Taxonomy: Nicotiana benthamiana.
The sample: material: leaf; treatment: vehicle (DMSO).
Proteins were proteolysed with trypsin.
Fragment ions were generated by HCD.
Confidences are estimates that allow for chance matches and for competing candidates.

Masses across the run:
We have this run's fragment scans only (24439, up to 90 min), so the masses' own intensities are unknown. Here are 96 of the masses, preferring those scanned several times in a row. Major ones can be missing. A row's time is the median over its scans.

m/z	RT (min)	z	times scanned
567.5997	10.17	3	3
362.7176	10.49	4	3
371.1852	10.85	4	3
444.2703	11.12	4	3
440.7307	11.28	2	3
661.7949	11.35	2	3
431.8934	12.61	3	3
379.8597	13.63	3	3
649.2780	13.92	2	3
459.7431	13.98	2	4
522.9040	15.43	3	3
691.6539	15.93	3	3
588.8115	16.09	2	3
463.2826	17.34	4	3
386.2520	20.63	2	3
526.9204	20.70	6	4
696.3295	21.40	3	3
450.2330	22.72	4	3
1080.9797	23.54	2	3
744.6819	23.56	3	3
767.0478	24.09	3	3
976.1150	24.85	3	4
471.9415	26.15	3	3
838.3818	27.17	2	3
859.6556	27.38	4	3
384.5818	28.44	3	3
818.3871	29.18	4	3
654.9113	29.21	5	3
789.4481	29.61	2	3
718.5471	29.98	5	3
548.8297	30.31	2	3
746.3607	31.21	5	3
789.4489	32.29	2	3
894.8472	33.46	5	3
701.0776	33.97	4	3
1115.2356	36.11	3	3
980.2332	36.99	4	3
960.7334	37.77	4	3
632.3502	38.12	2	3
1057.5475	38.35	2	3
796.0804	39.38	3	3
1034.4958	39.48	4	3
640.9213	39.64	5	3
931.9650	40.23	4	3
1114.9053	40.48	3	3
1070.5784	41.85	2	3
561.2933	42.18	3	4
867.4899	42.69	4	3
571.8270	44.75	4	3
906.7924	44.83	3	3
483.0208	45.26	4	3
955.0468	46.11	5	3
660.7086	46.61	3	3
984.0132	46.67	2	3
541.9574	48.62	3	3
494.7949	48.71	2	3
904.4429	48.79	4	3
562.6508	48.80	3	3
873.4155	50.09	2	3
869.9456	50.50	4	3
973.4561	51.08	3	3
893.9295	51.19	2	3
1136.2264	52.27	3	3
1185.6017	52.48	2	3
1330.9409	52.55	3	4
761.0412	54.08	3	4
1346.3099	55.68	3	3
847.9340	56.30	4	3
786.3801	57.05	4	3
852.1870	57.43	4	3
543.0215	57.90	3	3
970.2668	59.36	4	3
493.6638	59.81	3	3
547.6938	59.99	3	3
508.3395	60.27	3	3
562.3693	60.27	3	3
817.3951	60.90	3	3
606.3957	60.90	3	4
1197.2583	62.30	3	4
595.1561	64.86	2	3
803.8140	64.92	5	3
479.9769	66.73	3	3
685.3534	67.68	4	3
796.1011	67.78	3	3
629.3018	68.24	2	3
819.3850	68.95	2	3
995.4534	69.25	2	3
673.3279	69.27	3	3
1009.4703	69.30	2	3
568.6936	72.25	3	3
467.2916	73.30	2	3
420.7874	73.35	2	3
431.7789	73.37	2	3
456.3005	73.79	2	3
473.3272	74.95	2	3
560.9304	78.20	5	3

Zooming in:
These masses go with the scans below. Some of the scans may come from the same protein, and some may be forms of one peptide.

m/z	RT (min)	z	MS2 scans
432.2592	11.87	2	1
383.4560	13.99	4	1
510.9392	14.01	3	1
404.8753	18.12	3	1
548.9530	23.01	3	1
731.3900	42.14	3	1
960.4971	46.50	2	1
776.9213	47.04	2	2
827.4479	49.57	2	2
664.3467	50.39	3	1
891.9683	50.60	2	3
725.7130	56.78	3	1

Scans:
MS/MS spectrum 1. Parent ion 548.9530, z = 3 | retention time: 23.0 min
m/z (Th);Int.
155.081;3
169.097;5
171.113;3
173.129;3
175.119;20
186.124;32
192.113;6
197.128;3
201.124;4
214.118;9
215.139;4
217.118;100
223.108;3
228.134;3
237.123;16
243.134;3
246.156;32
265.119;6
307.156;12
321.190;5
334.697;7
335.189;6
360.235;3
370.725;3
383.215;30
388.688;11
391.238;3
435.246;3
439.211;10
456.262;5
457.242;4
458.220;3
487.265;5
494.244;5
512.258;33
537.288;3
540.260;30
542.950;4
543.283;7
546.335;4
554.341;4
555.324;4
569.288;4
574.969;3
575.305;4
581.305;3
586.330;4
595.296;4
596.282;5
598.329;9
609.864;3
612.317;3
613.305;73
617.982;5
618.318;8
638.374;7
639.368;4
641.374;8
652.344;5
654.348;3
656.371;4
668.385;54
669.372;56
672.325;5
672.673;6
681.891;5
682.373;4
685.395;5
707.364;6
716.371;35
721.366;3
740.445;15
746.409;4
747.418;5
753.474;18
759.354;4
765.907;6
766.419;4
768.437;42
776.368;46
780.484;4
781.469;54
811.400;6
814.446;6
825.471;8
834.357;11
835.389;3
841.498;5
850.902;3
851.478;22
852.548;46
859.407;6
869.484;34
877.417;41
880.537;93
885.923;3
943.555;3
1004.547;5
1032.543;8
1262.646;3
Leading candidate: NVIRDAVTYTEHAR
P(correct): 0.99
Competing matches: none
Source protein: Histone H4 (LOC104249611, A0A1U7Z0C3, Nicotiana sylvestris)
Fragment assignments: AV internal (171.113), VT-CO internal (173.129), y1 (175.119), a2 (186.124), y3++ (192.113), VT internal (201.124), b2 (214.118), TY-CO internal (237.123), y2 (246.156), TY internal (265.119), y5++ (307.156), b6++ (335.189), y3 (383.215), y6++ (388.688), b8++ (435.246), y7++ (439.211), y4-H2O (494.244), y4 (512.258), prec-H2O+++ (542.950), prec-NH3+++ (543.283), b5-NH3 (581.305), y5-H2O (595.296), y5-NH3 (596.282), b5 (598.329), y5 (613.305), a6 (641.374), b6-NH3 (652.344), b6 (669.372), y12-H2O++ (707.364), y12++ (716.371), a7 (740.445), y13++ (765.907), b7 (768.437), y6 (776.368), b8-H2O (851.478), y7-H2O (859.407), b8 (869.484), y7 (877.417), a9 (1004.547), b9 (1032.543), b11 (1262.646)

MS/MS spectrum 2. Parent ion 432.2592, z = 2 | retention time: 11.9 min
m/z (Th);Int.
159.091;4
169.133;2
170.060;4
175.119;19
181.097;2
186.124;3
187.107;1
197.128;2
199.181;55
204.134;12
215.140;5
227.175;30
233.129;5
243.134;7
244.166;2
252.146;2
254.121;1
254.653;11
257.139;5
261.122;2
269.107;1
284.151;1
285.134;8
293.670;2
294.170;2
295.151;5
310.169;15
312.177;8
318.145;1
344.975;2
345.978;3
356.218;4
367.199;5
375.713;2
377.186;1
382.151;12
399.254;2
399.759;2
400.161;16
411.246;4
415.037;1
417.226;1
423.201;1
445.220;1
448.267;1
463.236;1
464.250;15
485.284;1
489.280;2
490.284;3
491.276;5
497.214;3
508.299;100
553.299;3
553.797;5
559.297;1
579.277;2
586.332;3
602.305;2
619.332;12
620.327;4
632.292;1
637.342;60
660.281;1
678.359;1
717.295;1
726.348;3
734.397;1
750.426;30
Leading candidate: ILEPVHR
P(correct): 0.99
Competing matches: none
Source protein: Serine/arginine-rich splicing factor SC35-like (LOC104213588, A0A1U7VHT6, Nicotiana sylvestris)
Fragment assignments: PV-CO internal (169.133), y1 (175.119), PV internal (197.128), a2 (199.181), LE-CO internal (215.140), b2 (227.175), LE internal (243.134), y4++ (254.653), y2-H2O (294.170), y2-NH3 (295.151), y5-H2O++ (310.169), y2 (312.177), b3 (356.218), y6++ (375.713), y3 (411.246), y4-NH3 (491.276), y4 (508.299), y5-H2O (619.332), y5 (637.342), y6 (750.426)
Probable second peptide in the scan: HFDPYGK [z=2] - y2 (204.134), b2 (285.134), y3 (367.199), b3 (400.161), y4 (464.250), b4 (497.214), y5 (579.277), b5 (660.281), b6 (717.295), y6 (726.348)

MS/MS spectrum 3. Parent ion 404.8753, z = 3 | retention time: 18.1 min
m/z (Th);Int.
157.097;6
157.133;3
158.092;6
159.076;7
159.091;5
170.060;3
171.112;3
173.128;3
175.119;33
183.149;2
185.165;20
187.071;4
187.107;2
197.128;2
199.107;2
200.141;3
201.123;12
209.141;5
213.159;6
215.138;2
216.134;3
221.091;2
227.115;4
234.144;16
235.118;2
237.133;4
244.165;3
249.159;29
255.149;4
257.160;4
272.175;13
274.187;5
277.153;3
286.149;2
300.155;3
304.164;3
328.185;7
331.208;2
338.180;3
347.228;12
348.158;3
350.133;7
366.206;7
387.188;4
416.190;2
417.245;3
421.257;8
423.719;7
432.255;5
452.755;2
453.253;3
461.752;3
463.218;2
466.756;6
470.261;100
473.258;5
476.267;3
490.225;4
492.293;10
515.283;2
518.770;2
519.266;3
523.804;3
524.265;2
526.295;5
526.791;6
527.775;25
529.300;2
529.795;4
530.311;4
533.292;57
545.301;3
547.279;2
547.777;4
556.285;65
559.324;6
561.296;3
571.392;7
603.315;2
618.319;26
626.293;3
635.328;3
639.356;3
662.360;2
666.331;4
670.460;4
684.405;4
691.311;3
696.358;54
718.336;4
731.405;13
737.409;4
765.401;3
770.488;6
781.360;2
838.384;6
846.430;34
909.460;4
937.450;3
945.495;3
Leading candidate: TGDSRGFAFVR
P(correct): 0.99
Competing matches: none
Source protein: Serine/arginine-rich splicing factor SC35-like (LOC104213588, A0A1U7VHT6, Nicotiana sylvestris)
Fragment assignments: y1-NH3 (158.092), b2 (159.076), y1 (175.119), y2-NH3 (257.160), y2 (274.187), GDSR internal (416.190), y3 (421.257), y8-NH3++ (461.752), y8++ (470.261), y4 (492.293), y9-H2O++ (518.770), y9-NH3++ (519.266), y9++ (527.775), y10-H2O++ (547.279), y10-NH3++ (547.777), y10++ (556.285), y5 (639.356)

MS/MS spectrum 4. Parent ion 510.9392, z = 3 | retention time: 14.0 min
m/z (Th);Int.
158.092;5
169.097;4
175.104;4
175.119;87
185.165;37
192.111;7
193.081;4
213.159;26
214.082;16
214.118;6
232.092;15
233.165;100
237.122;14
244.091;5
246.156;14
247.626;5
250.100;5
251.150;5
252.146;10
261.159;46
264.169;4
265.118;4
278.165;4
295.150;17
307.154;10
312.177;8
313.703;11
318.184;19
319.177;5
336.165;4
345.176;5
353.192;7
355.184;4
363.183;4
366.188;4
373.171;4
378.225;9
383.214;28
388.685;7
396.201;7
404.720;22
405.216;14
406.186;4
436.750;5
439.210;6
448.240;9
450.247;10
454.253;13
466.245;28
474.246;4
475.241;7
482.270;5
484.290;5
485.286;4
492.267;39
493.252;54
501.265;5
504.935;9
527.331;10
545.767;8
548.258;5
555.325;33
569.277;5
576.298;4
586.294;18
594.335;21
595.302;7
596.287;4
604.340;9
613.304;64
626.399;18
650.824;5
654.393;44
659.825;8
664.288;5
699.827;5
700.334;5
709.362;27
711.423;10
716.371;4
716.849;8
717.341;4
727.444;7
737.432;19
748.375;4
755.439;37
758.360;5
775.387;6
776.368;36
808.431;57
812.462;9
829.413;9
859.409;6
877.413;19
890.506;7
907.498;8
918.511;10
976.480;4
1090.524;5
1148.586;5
Compared with scan 1, this peptide measures about 114.04 Da lighter. Recurring here: scan 1's y3++, y5, y5++, y6, y6++, y7, y7++ and y12++. Moved by the same mass, divided by the ion's charge: scan 1's b5 to 484.290 (b4 here), b6 to 555.325 (b5 here), b6++ to 278.165 (b5++ here), b7 to 654.393 (b6 here), b8 to 755.439 (b7 here).
Leading candidate: VIRDAVTYTEHAR
P(correct): 0.99
Competing matches: none
Source protein: Histone H4 (LOC104249611, A0A1U7Z0C3, Nicotiana sylvestris)
Fragment assignments: y1-NH3 (158.092), y1 (175.119), a2 (185.165), y3++ (192.111), b2 (213.159), TY-CO internal (237.122), y2 (246.156), y4-H2O++ (247.626), TY internal (265.118), b5++ (278.165), y5++ (307.154), y3-NH3 (366.188), b7++ (378.225), y3 (383.214), y6++ (388.685), y7++ (439.210), b4 (484.290), prec-H2O+++ (504.935), a5 (527.331), b5 (555.325), y5-H2O (595.302), y5 (613.304), a6 (626.399), y11-H2O++ (650.824), b6 (654.393), y11++ (659.825), y12++ (716.371), a7 (727.444), b7-H2O (737.432), b7 (755.439), y6-H2O (758.360), y6 (776.368), y7-H2O (859.409), y7 (877.413), a8 (890.506), b8 (918.511), y8 (976.480), b10 (1148.586)

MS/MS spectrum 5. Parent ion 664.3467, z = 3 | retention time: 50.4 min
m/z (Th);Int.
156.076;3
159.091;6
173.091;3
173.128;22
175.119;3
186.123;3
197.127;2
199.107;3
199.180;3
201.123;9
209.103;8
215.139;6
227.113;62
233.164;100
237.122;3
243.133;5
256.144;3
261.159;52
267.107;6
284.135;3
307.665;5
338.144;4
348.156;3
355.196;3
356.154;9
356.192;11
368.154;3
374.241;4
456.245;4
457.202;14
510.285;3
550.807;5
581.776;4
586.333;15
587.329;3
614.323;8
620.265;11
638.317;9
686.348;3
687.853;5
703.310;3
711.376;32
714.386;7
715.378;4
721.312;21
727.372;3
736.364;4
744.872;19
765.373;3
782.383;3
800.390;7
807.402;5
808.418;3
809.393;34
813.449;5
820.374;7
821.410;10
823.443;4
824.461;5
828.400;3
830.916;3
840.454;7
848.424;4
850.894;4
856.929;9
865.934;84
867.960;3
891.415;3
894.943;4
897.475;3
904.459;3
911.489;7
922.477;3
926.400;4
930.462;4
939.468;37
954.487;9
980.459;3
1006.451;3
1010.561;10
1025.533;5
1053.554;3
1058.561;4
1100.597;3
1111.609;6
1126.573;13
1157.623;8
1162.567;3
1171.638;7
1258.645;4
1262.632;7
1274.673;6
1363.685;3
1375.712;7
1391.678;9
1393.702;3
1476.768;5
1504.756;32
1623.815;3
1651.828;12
Leading candidate: IFLENVIRDAVTYTEHA
P(correct): 0.99
Competing matches: none
Source protein: Histone H4 (LOC104249611, A0A1U7Z0C3, Nicotiana sylvestris)
Fragment assignments: VT-CO internal (173.128), VT internal (201.123), y2-H2O (209.103), LE-CO internal (215.139), y2 (227.113), a2 (233.164), LE internal (243.133), b2 (261.159), EH internal (267.107), y3-H2O (338.144), y3 (356.154), TEH internal (368.154), b3 (374.241), LENV internal (456.245), y4 (457.202), b9++ (550.807), y10++ (581.776), y5 (620.265), y11++ (638.317), y12++ (687.853), y6 (721.312), y13-NH3++ (736.364), y13++ (744.872), y14-H2O++ (800.390), y14++ (809.393), y7 (820.374), y15-H2O++ (856.929), y15++ (865.934), y8 (891.415), y16-H2O++ (930.462), y16++ (939.468), y9 (1006.451), b9 (1100.597), b10 (1171.638)

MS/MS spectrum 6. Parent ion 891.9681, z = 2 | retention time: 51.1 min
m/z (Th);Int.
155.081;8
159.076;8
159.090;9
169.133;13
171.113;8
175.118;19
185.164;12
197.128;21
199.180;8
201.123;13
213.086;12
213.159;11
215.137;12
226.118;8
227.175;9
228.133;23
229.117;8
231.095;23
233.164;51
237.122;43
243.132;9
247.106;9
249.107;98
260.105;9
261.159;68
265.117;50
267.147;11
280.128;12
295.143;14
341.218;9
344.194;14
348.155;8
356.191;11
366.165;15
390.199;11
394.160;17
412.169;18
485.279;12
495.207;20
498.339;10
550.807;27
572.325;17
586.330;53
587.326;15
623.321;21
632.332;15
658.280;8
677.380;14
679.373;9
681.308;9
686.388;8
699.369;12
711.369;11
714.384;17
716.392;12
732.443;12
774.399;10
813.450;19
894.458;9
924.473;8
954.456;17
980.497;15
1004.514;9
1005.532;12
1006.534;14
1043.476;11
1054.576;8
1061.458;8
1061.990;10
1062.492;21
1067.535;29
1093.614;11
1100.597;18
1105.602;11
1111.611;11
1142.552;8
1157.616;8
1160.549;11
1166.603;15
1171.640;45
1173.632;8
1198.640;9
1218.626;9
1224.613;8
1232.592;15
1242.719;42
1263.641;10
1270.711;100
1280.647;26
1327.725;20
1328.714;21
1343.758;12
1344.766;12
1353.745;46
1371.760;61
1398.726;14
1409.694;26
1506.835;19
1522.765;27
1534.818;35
Relative to scan 5, the neutral mass is about 208.10 Da lighter. The peaks in common include that scan's b2, b9, b9++ and b10. Moved by the same mass: scan 5's y4 to 249.107 (y2 here), y5 to 412.169 (y3 here).
Leading candidate: IFLENVIRDAVTYTE
P(correct): 0.99
Competing matches: none
Source protein: Histone H4 (LOC104249611, A0A1U7Z0C3, Nicotiana sylvestris)
Fragment assignments: AV internal (171.113), VI-CO internal (185.164), VT internal (201.123), VI internal (213.159), LE-CO internal (215.137), y2-H2O (231.095), a2 (233.164), TY-CO internal (237.122), LE internal (243.132), TY-H2O internal (247.106), y2 (249.107), b2 (261.159), TY internal (265.117), TYT-H2O internal (348.155), TYT internal (366.165), FLE internal (390.199), y3-H2O (394.160), y3 (412.169), b4-H2O (485.279), y4-H2O (495.207), b9++ (550.807), b10++ (586.330), b12-H2O++ (677.380), b12++ (686.388), b6-NH3 (699.369), b6 (716.392), y8 (954.456), y9 (1067.535), b9 (1100.597), y10 (1166.603), b10 (1171.640), a11 (1242.719), b11 (1270.711), y11 (1280.647), a12 (1343.758), a12 M+1 (1344.766), b12-H2O (1353.745), b12 (1371.760), y12 (1409.694), a13 (1506.835), y13 (1522.765), b13 (1534.818)

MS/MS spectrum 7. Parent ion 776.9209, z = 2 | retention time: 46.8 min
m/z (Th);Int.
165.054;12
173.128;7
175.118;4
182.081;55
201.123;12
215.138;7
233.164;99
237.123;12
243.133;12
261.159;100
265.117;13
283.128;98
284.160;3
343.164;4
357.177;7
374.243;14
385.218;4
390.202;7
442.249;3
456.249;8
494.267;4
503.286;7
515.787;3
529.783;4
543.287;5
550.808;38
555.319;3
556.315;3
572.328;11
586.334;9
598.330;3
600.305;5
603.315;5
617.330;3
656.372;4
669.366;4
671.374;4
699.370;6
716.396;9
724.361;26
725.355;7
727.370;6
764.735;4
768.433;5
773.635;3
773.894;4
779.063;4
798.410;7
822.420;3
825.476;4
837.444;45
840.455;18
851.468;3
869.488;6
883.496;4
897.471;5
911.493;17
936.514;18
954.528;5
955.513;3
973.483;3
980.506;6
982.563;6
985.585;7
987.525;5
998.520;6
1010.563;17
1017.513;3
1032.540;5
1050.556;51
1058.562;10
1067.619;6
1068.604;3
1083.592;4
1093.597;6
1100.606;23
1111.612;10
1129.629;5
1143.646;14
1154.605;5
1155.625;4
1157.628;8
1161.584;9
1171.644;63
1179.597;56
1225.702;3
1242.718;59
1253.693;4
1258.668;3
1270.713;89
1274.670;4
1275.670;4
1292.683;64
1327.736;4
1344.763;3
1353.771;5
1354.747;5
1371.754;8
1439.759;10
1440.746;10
Compared with scan 6, the neutral mass is about 230.09 Da lighter. Shared peaks include scan 6's b2, b6, b9, b9++, b10, b11 and b12. Shifted by that mass: scan 6's y3 to 182.081 (y1 here), y8 to 724.361 (y6 here), y9 to 837.444 (y7 here), y10 to 936.514 (y8 here), y11 to 1050.556 (y9 here).
Leading candidate: IFLENVIRDAVTY
P(correct): 0.99
Competing matches: none
Source protein: Histone H4 (LOC104249611, A0A1U7Z0C3, Nicotiana sylvestris)
Fragment assignments: VT-CO internal (173.128), y1 (182.081), VT internal (201.123), LE-CO internal (215.138), a2 (233.164), LE internal (243.133), b2 (261.159), y2-H2O (265.117), y2 (283.128), ENV internal (343.164), LEN internal (357.177), b3 (374.243), IRD internal (385.218), FLE internal (390.202), b4 (503.286), b9++ (550.808), b5-NH3 (600.305), b5 (617.330), b6-NH3 (699.370), b6 (716.396), y6 (724.361), y7 (837.444), y8 (936.514), b8 (985.585), y9-H2O (1032.540), y9 (1050.556), b9 (1100.606), a10 (1143.646), y10-H2O (1161.584), b10 (1171.644), y10 (1179.597), a11 (1242.718), b11-NH3 (1253.693), b11 (1270.713), y11-H2O (1274.670), y11-H2O M+1 (1275.670), y11 (1292.683), b12 (1371.754), y12 (1439.759)

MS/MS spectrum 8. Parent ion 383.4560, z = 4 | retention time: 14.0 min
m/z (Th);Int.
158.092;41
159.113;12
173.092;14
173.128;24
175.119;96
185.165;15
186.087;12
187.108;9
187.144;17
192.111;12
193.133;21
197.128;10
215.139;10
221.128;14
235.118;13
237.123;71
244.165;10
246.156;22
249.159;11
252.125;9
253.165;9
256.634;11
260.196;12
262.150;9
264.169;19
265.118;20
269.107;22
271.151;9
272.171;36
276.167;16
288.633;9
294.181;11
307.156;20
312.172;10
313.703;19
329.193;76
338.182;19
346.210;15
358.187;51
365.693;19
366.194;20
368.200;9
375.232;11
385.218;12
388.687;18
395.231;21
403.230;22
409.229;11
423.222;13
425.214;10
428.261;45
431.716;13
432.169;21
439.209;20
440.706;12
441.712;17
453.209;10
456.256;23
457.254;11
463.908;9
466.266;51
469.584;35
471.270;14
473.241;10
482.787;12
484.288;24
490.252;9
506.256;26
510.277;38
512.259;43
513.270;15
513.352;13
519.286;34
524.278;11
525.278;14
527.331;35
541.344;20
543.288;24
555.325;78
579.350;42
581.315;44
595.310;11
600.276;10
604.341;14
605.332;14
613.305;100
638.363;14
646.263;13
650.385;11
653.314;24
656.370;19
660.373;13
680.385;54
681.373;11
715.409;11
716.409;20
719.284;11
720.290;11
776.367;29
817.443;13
Same neutral mass as scan 4, at another charge and at about the same time. The peaks in common include that scan's y1, y2, y3++, y5, y5++, y6, y6++ and y7++.
Leading candidate: VIRDAVTYTEHAR
P(correct): 0.99
Competing matches: none
Source protein: Histone H4 (LOC104249611, A0A1U7Z0C3, Nicotiana sylvestris)
Fragment assignments: y1-NH3 (158.092), y1 (175.119), a2 (185.165), y3++ (192.111), y2 (246.156), y4++ (256.634), y5++ (307.156), IRD internal (385.218), y6++ (388.687), y7++ (439.209), IRDA internal (456.256), b4 (484.288), b9++ (510.277), y4 (512.259), a5 (527.331), b5 (555.325), y5 (613.305), y6 (776.367)

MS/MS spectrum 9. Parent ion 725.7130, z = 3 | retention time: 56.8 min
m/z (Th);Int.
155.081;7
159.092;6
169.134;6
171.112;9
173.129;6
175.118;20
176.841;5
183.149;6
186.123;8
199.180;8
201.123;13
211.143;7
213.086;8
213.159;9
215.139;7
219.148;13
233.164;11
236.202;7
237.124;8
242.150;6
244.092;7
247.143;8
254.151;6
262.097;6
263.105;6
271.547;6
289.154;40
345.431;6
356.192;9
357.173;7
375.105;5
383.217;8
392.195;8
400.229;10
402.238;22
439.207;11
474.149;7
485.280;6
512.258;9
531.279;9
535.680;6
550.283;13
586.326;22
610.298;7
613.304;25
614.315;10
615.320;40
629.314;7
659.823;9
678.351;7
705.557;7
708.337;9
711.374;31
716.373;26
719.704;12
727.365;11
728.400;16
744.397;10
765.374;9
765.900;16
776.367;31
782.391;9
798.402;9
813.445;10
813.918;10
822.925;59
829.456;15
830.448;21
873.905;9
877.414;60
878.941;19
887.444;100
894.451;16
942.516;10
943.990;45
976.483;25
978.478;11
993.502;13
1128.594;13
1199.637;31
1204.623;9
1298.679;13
Compared with scan 1, this peptide measures about 530.28 Da heavier. Shared peaks include scan 1's y3, y4, y5, y6, y7, y7++, y12++ and y13++. Moved by the same mass: that scan's b2 to 744.397 (b6 here), b5 to 1128.594 (b9 here), b6 to 1199.637 (b10 here).
Leading candidate: [+27.9949]-IFLENVIRDAVTYTEHAR
P(correct): 0.75
Competing matches: other (0.25)
Source protein: Histone H4 (LOC104249611, A0A1U7Z0C3, Nicotiana sylvestris), if the peptide is right
Fragment assignments: AV internal (171.112), VT-CO internal (173.129), y1 (175.118), VT internal (201.123), VI internal (213.159), EN internal (244.092), b2 (289.154), y3 (383.217), b3 (402.238), y7++ (439.207), y4 (512.258), b4 (531.279), y5 (613.304), y11++ (659.823), y12++ (716.373), prec-H2O+++ (719.704), b6-NH3 (727.365), b6 (744.397), y13++ (765.900), y6 (776.367), y14-H2O++ (813.918), y14++ (822.925), y7 (877.414), y15++ (887.444), y16++ (943.990), y8 (976.483), b9 (1128.594), b10 (1199.637)

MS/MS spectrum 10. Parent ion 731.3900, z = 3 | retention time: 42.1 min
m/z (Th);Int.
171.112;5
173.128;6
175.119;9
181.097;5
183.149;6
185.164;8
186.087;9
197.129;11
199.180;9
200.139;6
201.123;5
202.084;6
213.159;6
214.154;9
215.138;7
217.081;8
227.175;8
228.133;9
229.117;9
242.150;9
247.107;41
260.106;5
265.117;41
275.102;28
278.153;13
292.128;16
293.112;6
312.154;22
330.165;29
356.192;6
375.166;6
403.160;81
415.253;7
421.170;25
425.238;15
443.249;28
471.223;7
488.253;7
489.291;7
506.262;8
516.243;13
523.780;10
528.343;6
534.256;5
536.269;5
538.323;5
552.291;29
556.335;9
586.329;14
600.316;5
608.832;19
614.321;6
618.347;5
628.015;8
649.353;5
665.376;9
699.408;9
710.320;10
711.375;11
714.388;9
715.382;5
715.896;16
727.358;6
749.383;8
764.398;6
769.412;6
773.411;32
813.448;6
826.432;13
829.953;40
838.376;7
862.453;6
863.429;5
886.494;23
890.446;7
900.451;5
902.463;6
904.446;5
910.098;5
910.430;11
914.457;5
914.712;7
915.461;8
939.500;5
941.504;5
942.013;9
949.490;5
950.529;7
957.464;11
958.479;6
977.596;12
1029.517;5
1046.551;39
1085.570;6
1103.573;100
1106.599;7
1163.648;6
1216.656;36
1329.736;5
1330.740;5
Leading candidate: EYQIIDTLIGPSLKDEVMK
P(correct): 0.99
Competing matches: none
Source protein: a variant or close relative of Small ribosomal subunit protein uS5 (LOC104243561, A0A1U7Y544, Nicotiana sylvestris)
Fragment assignments: IG internal (171.112), SL-CO internal (173.128), TL-H2O internal (197.129), II-CO internal (199.180), SL internal (201.123), QI-CO internal (214.154), TL internal (215.138), DT internal (217.081), II internal (227.175), ID internal (229.117), QI internal (242.150), a2 (265.117), b2-H2O (275.102), y2 (278.153), YQ internal (292.128), b2 (293.112), IDT-H2O internal (312.154), IDT internal (330.165), b3-H2O (403.160), b3 (421.170), IIDT internal (443.249), y4-H2O (488.253), y4 (506.262), b4-H2O (516.243), y9++ (523.780), b4 (534.256), y10++ (552.291), y11-NH3++ (600.316), y11++ (608.832), y12++ (665.376), y13++ (715.896), y6 (749.383), y14++ (773.411), y15++ (829.953), y16++ (886.494), y17-NH3++ (942.013), y17++ (950.529), b8-H2O (958.479), y9-NH3 (1029.517), y9 (1046.551), y10-H2O (1085.570), y10 (1103.573), y11 (1216.656), y12 (1329.736), y12 M+1 (1330.740)

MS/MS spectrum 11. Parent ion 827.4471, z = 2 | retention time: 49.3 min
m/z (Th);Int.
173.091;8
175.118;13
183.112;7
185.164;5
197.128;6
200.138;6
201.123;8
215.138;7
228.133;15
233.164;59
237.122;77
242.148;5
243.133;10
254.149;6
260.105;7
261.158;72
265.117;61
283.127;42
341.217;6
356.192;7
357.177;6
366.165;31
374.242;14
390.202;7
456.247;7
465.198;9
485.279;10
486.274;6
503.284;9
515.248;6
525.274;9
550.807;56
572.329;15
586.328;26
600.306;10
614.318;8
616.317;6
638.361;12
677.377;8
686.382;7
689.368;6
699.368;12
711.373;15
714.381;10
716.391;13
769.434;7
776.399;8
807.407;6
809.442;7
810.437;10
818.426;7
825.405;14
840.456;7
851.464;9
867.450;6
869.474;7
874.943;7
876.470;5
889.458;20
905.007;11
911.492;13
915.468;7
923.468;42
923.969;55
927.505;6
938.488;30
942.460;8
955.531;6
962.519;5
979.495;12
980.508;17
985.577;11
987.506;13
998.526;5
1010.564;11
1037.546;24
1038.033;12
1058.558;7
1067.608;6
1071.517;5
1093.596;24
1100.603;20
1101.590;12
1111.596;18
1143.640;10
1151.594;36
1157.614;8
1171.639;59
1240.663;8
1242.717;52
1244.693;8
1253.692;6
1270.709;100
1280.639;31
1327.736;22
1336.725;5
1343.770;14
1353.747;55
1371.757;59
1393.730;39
Relative to scan 7, the neutral mass is about 101.05 Da heavier. Recurring here: scan 7's b4, b6, b8, b9, b9++, b10, b11 and b12. Moved by the same mass: scan 7's y1 to 283.127 (y2 here), y6 to 825.405 (y7 here), y7 to 938.488 (y8 here), y9 to 1151.594 (y10 here), y10 to 1280.639 (y11 here).
Leading candidate: IFLENVIRDAVTYT
P(correct): 0.99
Competing matches: none
Source protein: Histone H4 (LOC104249611, A0A1U7Z0C3, Nicotiana sylvestris)
Fragment assignments: VT-H2O internal (183.112), VT internal (201.123), LE-CO internal (215.138), a2 (233.164), LE internal (243.133), b2 (261.158), y2-H2O (265.117), y2 (283.127), LEN internal (357.177), y3-H2O (366.165), b3 (374.242), FLE internal (390.202), b4 (503.284), b9++ (550.807), b10++ (586.328), b12-H2O++ (677.377), b12++ (686.382), b6-NH3 (699.368), b6 (716.391), y7 (825.405), y8 (938.488), b8 (985.577), b9 (1100.603), a10 (1143.640), y10 (1151.594), b10 (1171.639), a11 (1242.717), b11-NH3 (1253.692), b11 (1270.709), y11 (1280.639), b12-H2O (1353.747), b12 (1371.757), y12 (1393.730)

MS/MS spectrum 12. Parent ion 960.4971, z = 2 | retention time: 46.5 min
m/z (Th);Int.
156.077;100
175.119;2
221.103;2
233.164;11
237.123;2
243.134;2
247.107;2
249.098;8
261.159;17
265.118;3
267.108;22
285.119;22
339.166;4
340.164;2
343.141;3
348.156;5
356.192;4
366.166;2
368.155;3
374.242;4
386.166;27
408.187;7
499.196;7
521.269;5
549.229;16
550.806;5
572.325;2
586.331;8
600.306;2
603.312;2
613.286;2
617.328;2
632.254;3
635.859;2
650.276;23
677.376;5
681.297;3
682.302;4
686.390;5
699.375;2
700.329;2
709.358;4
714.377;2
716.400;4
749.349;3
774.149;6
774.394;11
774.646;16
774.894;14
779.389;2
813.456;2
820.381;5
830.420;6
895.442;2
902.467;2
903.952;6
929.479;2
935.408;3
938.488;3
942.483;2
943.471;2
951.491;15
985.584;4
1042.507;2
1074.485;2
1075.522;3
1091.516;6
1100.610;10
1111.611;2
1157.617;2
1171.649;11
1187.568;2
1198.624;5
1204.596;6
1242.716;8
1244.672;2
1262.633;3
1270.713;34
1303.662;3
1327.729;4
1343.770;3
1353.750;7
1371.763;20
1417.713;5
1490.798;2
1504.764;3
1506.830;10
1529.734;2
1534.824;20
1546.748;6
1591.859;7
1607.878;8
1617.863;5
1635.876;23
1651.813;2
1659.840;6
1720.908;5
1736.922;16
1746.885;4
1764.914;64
Compared with scan 5, the neutral mass is about 71.04 Da lighter. The peaks in common include that scan's b2, b3, b9, b9++ and b10. Shifted by that mass: scan 5's y2 to 156.077 (y1 here), y3 to 285.119 (y2 here), y4 to 386.166 (y3 here), y5 to 549.229 (y4 here), y6 to 650.276 (y5 here).
Leading candidate: IFLENVIRDAVTYTEH
P(correct): 0.99
Competing matches: none
Source protein: Histone H4 (LOC104249611, A0A1U7Z0C3, Nicotiana sylvestris)
Fragment assignments: y1 (156.077), a2 (233.164), TY-CO internal (237.123), LE internal (243.134), TY-H2O internal (247.107), b2 (261.159), TY internal (265.118), y2-H2O (267.108), y2 (285.119), TYT-H2O internal (348.156), TYT internal (366.166), y3-H2O (368.155), b3 (374.242), y3 (386.166), y4 (549.229), b9++ (550.806), b10++ (586.331), b5-NH3 (600.306), b5 (617.328), b11++ (635.859), y5 (650.276), b12-H2O++ (677.376), b12++ (686.390), b6-NH3 (699.375), y12++ (709.358), b6 (716.400), y6 (749.349), y7 (820.381), y14++ (830.420), y15-NH3++ (895.442), y15++ (903.952), y8 (935.408), prec-H2O++ (951.491), b8 (985.584), y9-NH3 (1074.485), y9 (1091.516), b9 (1100.610), b10 (1171.649), y10-NH3 (1187.568), y10 (1204.596), a11 (1242.716), b11 (1270.713), y11 (1303.662), a12 (1343.770), b12-H2O (1353.750), b12 (1371.763), y12 (1417.713), a13 (1506.830), y13-NH3 (1529.734), b13 (1534.824), y13 (1546.748), a14 (1607.878), b14-H2O (1617.863), b14 (1635.876), y14 (1659.840), a15 (1736.922), b15-H2O (1746.885), b15 (1764.914)

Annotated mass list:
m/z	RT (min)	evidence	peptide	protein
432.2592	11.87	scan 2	ILEPVHR	Serine/arginine-rich splicing factor SC35-like (A0A1U7VHT6)
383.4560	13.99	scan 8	VIRDAVTYTEHAR	Histone H4 (A0A1U7Z0C3)
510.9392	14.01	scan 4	VIRDAVTYTEHAR	Histone H4 (A0A1U7Z0C3)
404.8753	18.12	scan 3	TGDSRGFAFVR	Serine/arginine-rich splicing factor SC35-like (A0A1U7VHT6)
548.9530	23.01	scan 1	NVIRDAVTYTEHAR	Histone H4 (A0A1U7Z0C3)
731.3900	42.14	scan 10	EYQIIDTLIGPSLKDEVMK	a variant or close relative of Small ribosomal subunit protein uS5 (A0A1U7Y544)
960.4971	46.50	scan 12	IFLENVIRDAVTYTEH	Histone H4 (A0A1U7Z0C3)
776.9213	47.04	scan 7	IFLENVIRDAVTY	Histone H4 (A0A1U7Z0C3)
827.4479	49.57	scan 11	IFLENVIRDAVTYT	Histone H4 (A0A1U7Z0C3)
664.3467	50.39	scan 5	IFLENVIRDAVTYTEHA	Histone H4 (A0A1U7Z0C3)
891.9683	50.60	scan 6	IFLENVIRDAVTYTE	Histone H4 (A0A1U7Z0C3)
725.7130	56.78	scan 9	[+27.9949]-IFLENVIRDAVTYTEHAR (uncertain)	Histone H4 (A0A1U7Z0C3), if the peptide is right

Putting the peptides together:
- Scans 1, 4, 5, 6, 7, 8, 11 and 12: 7 peptides of Histone H4 (LOC104249611, A0A1U7Z0C3, Nicotiana sylvestris). These scans cover residues 61-78 of its 311 residues. Scan 9 may belong here too.
- Scans 2 and 3: 2 peptides of Serine/arginine-rich splicing factor SC35-like (LOC104213588, A0A1U7VHT6, Nicotiana sylvestris). These scans cover residues 53-63 and 106-112 of its 254 residues.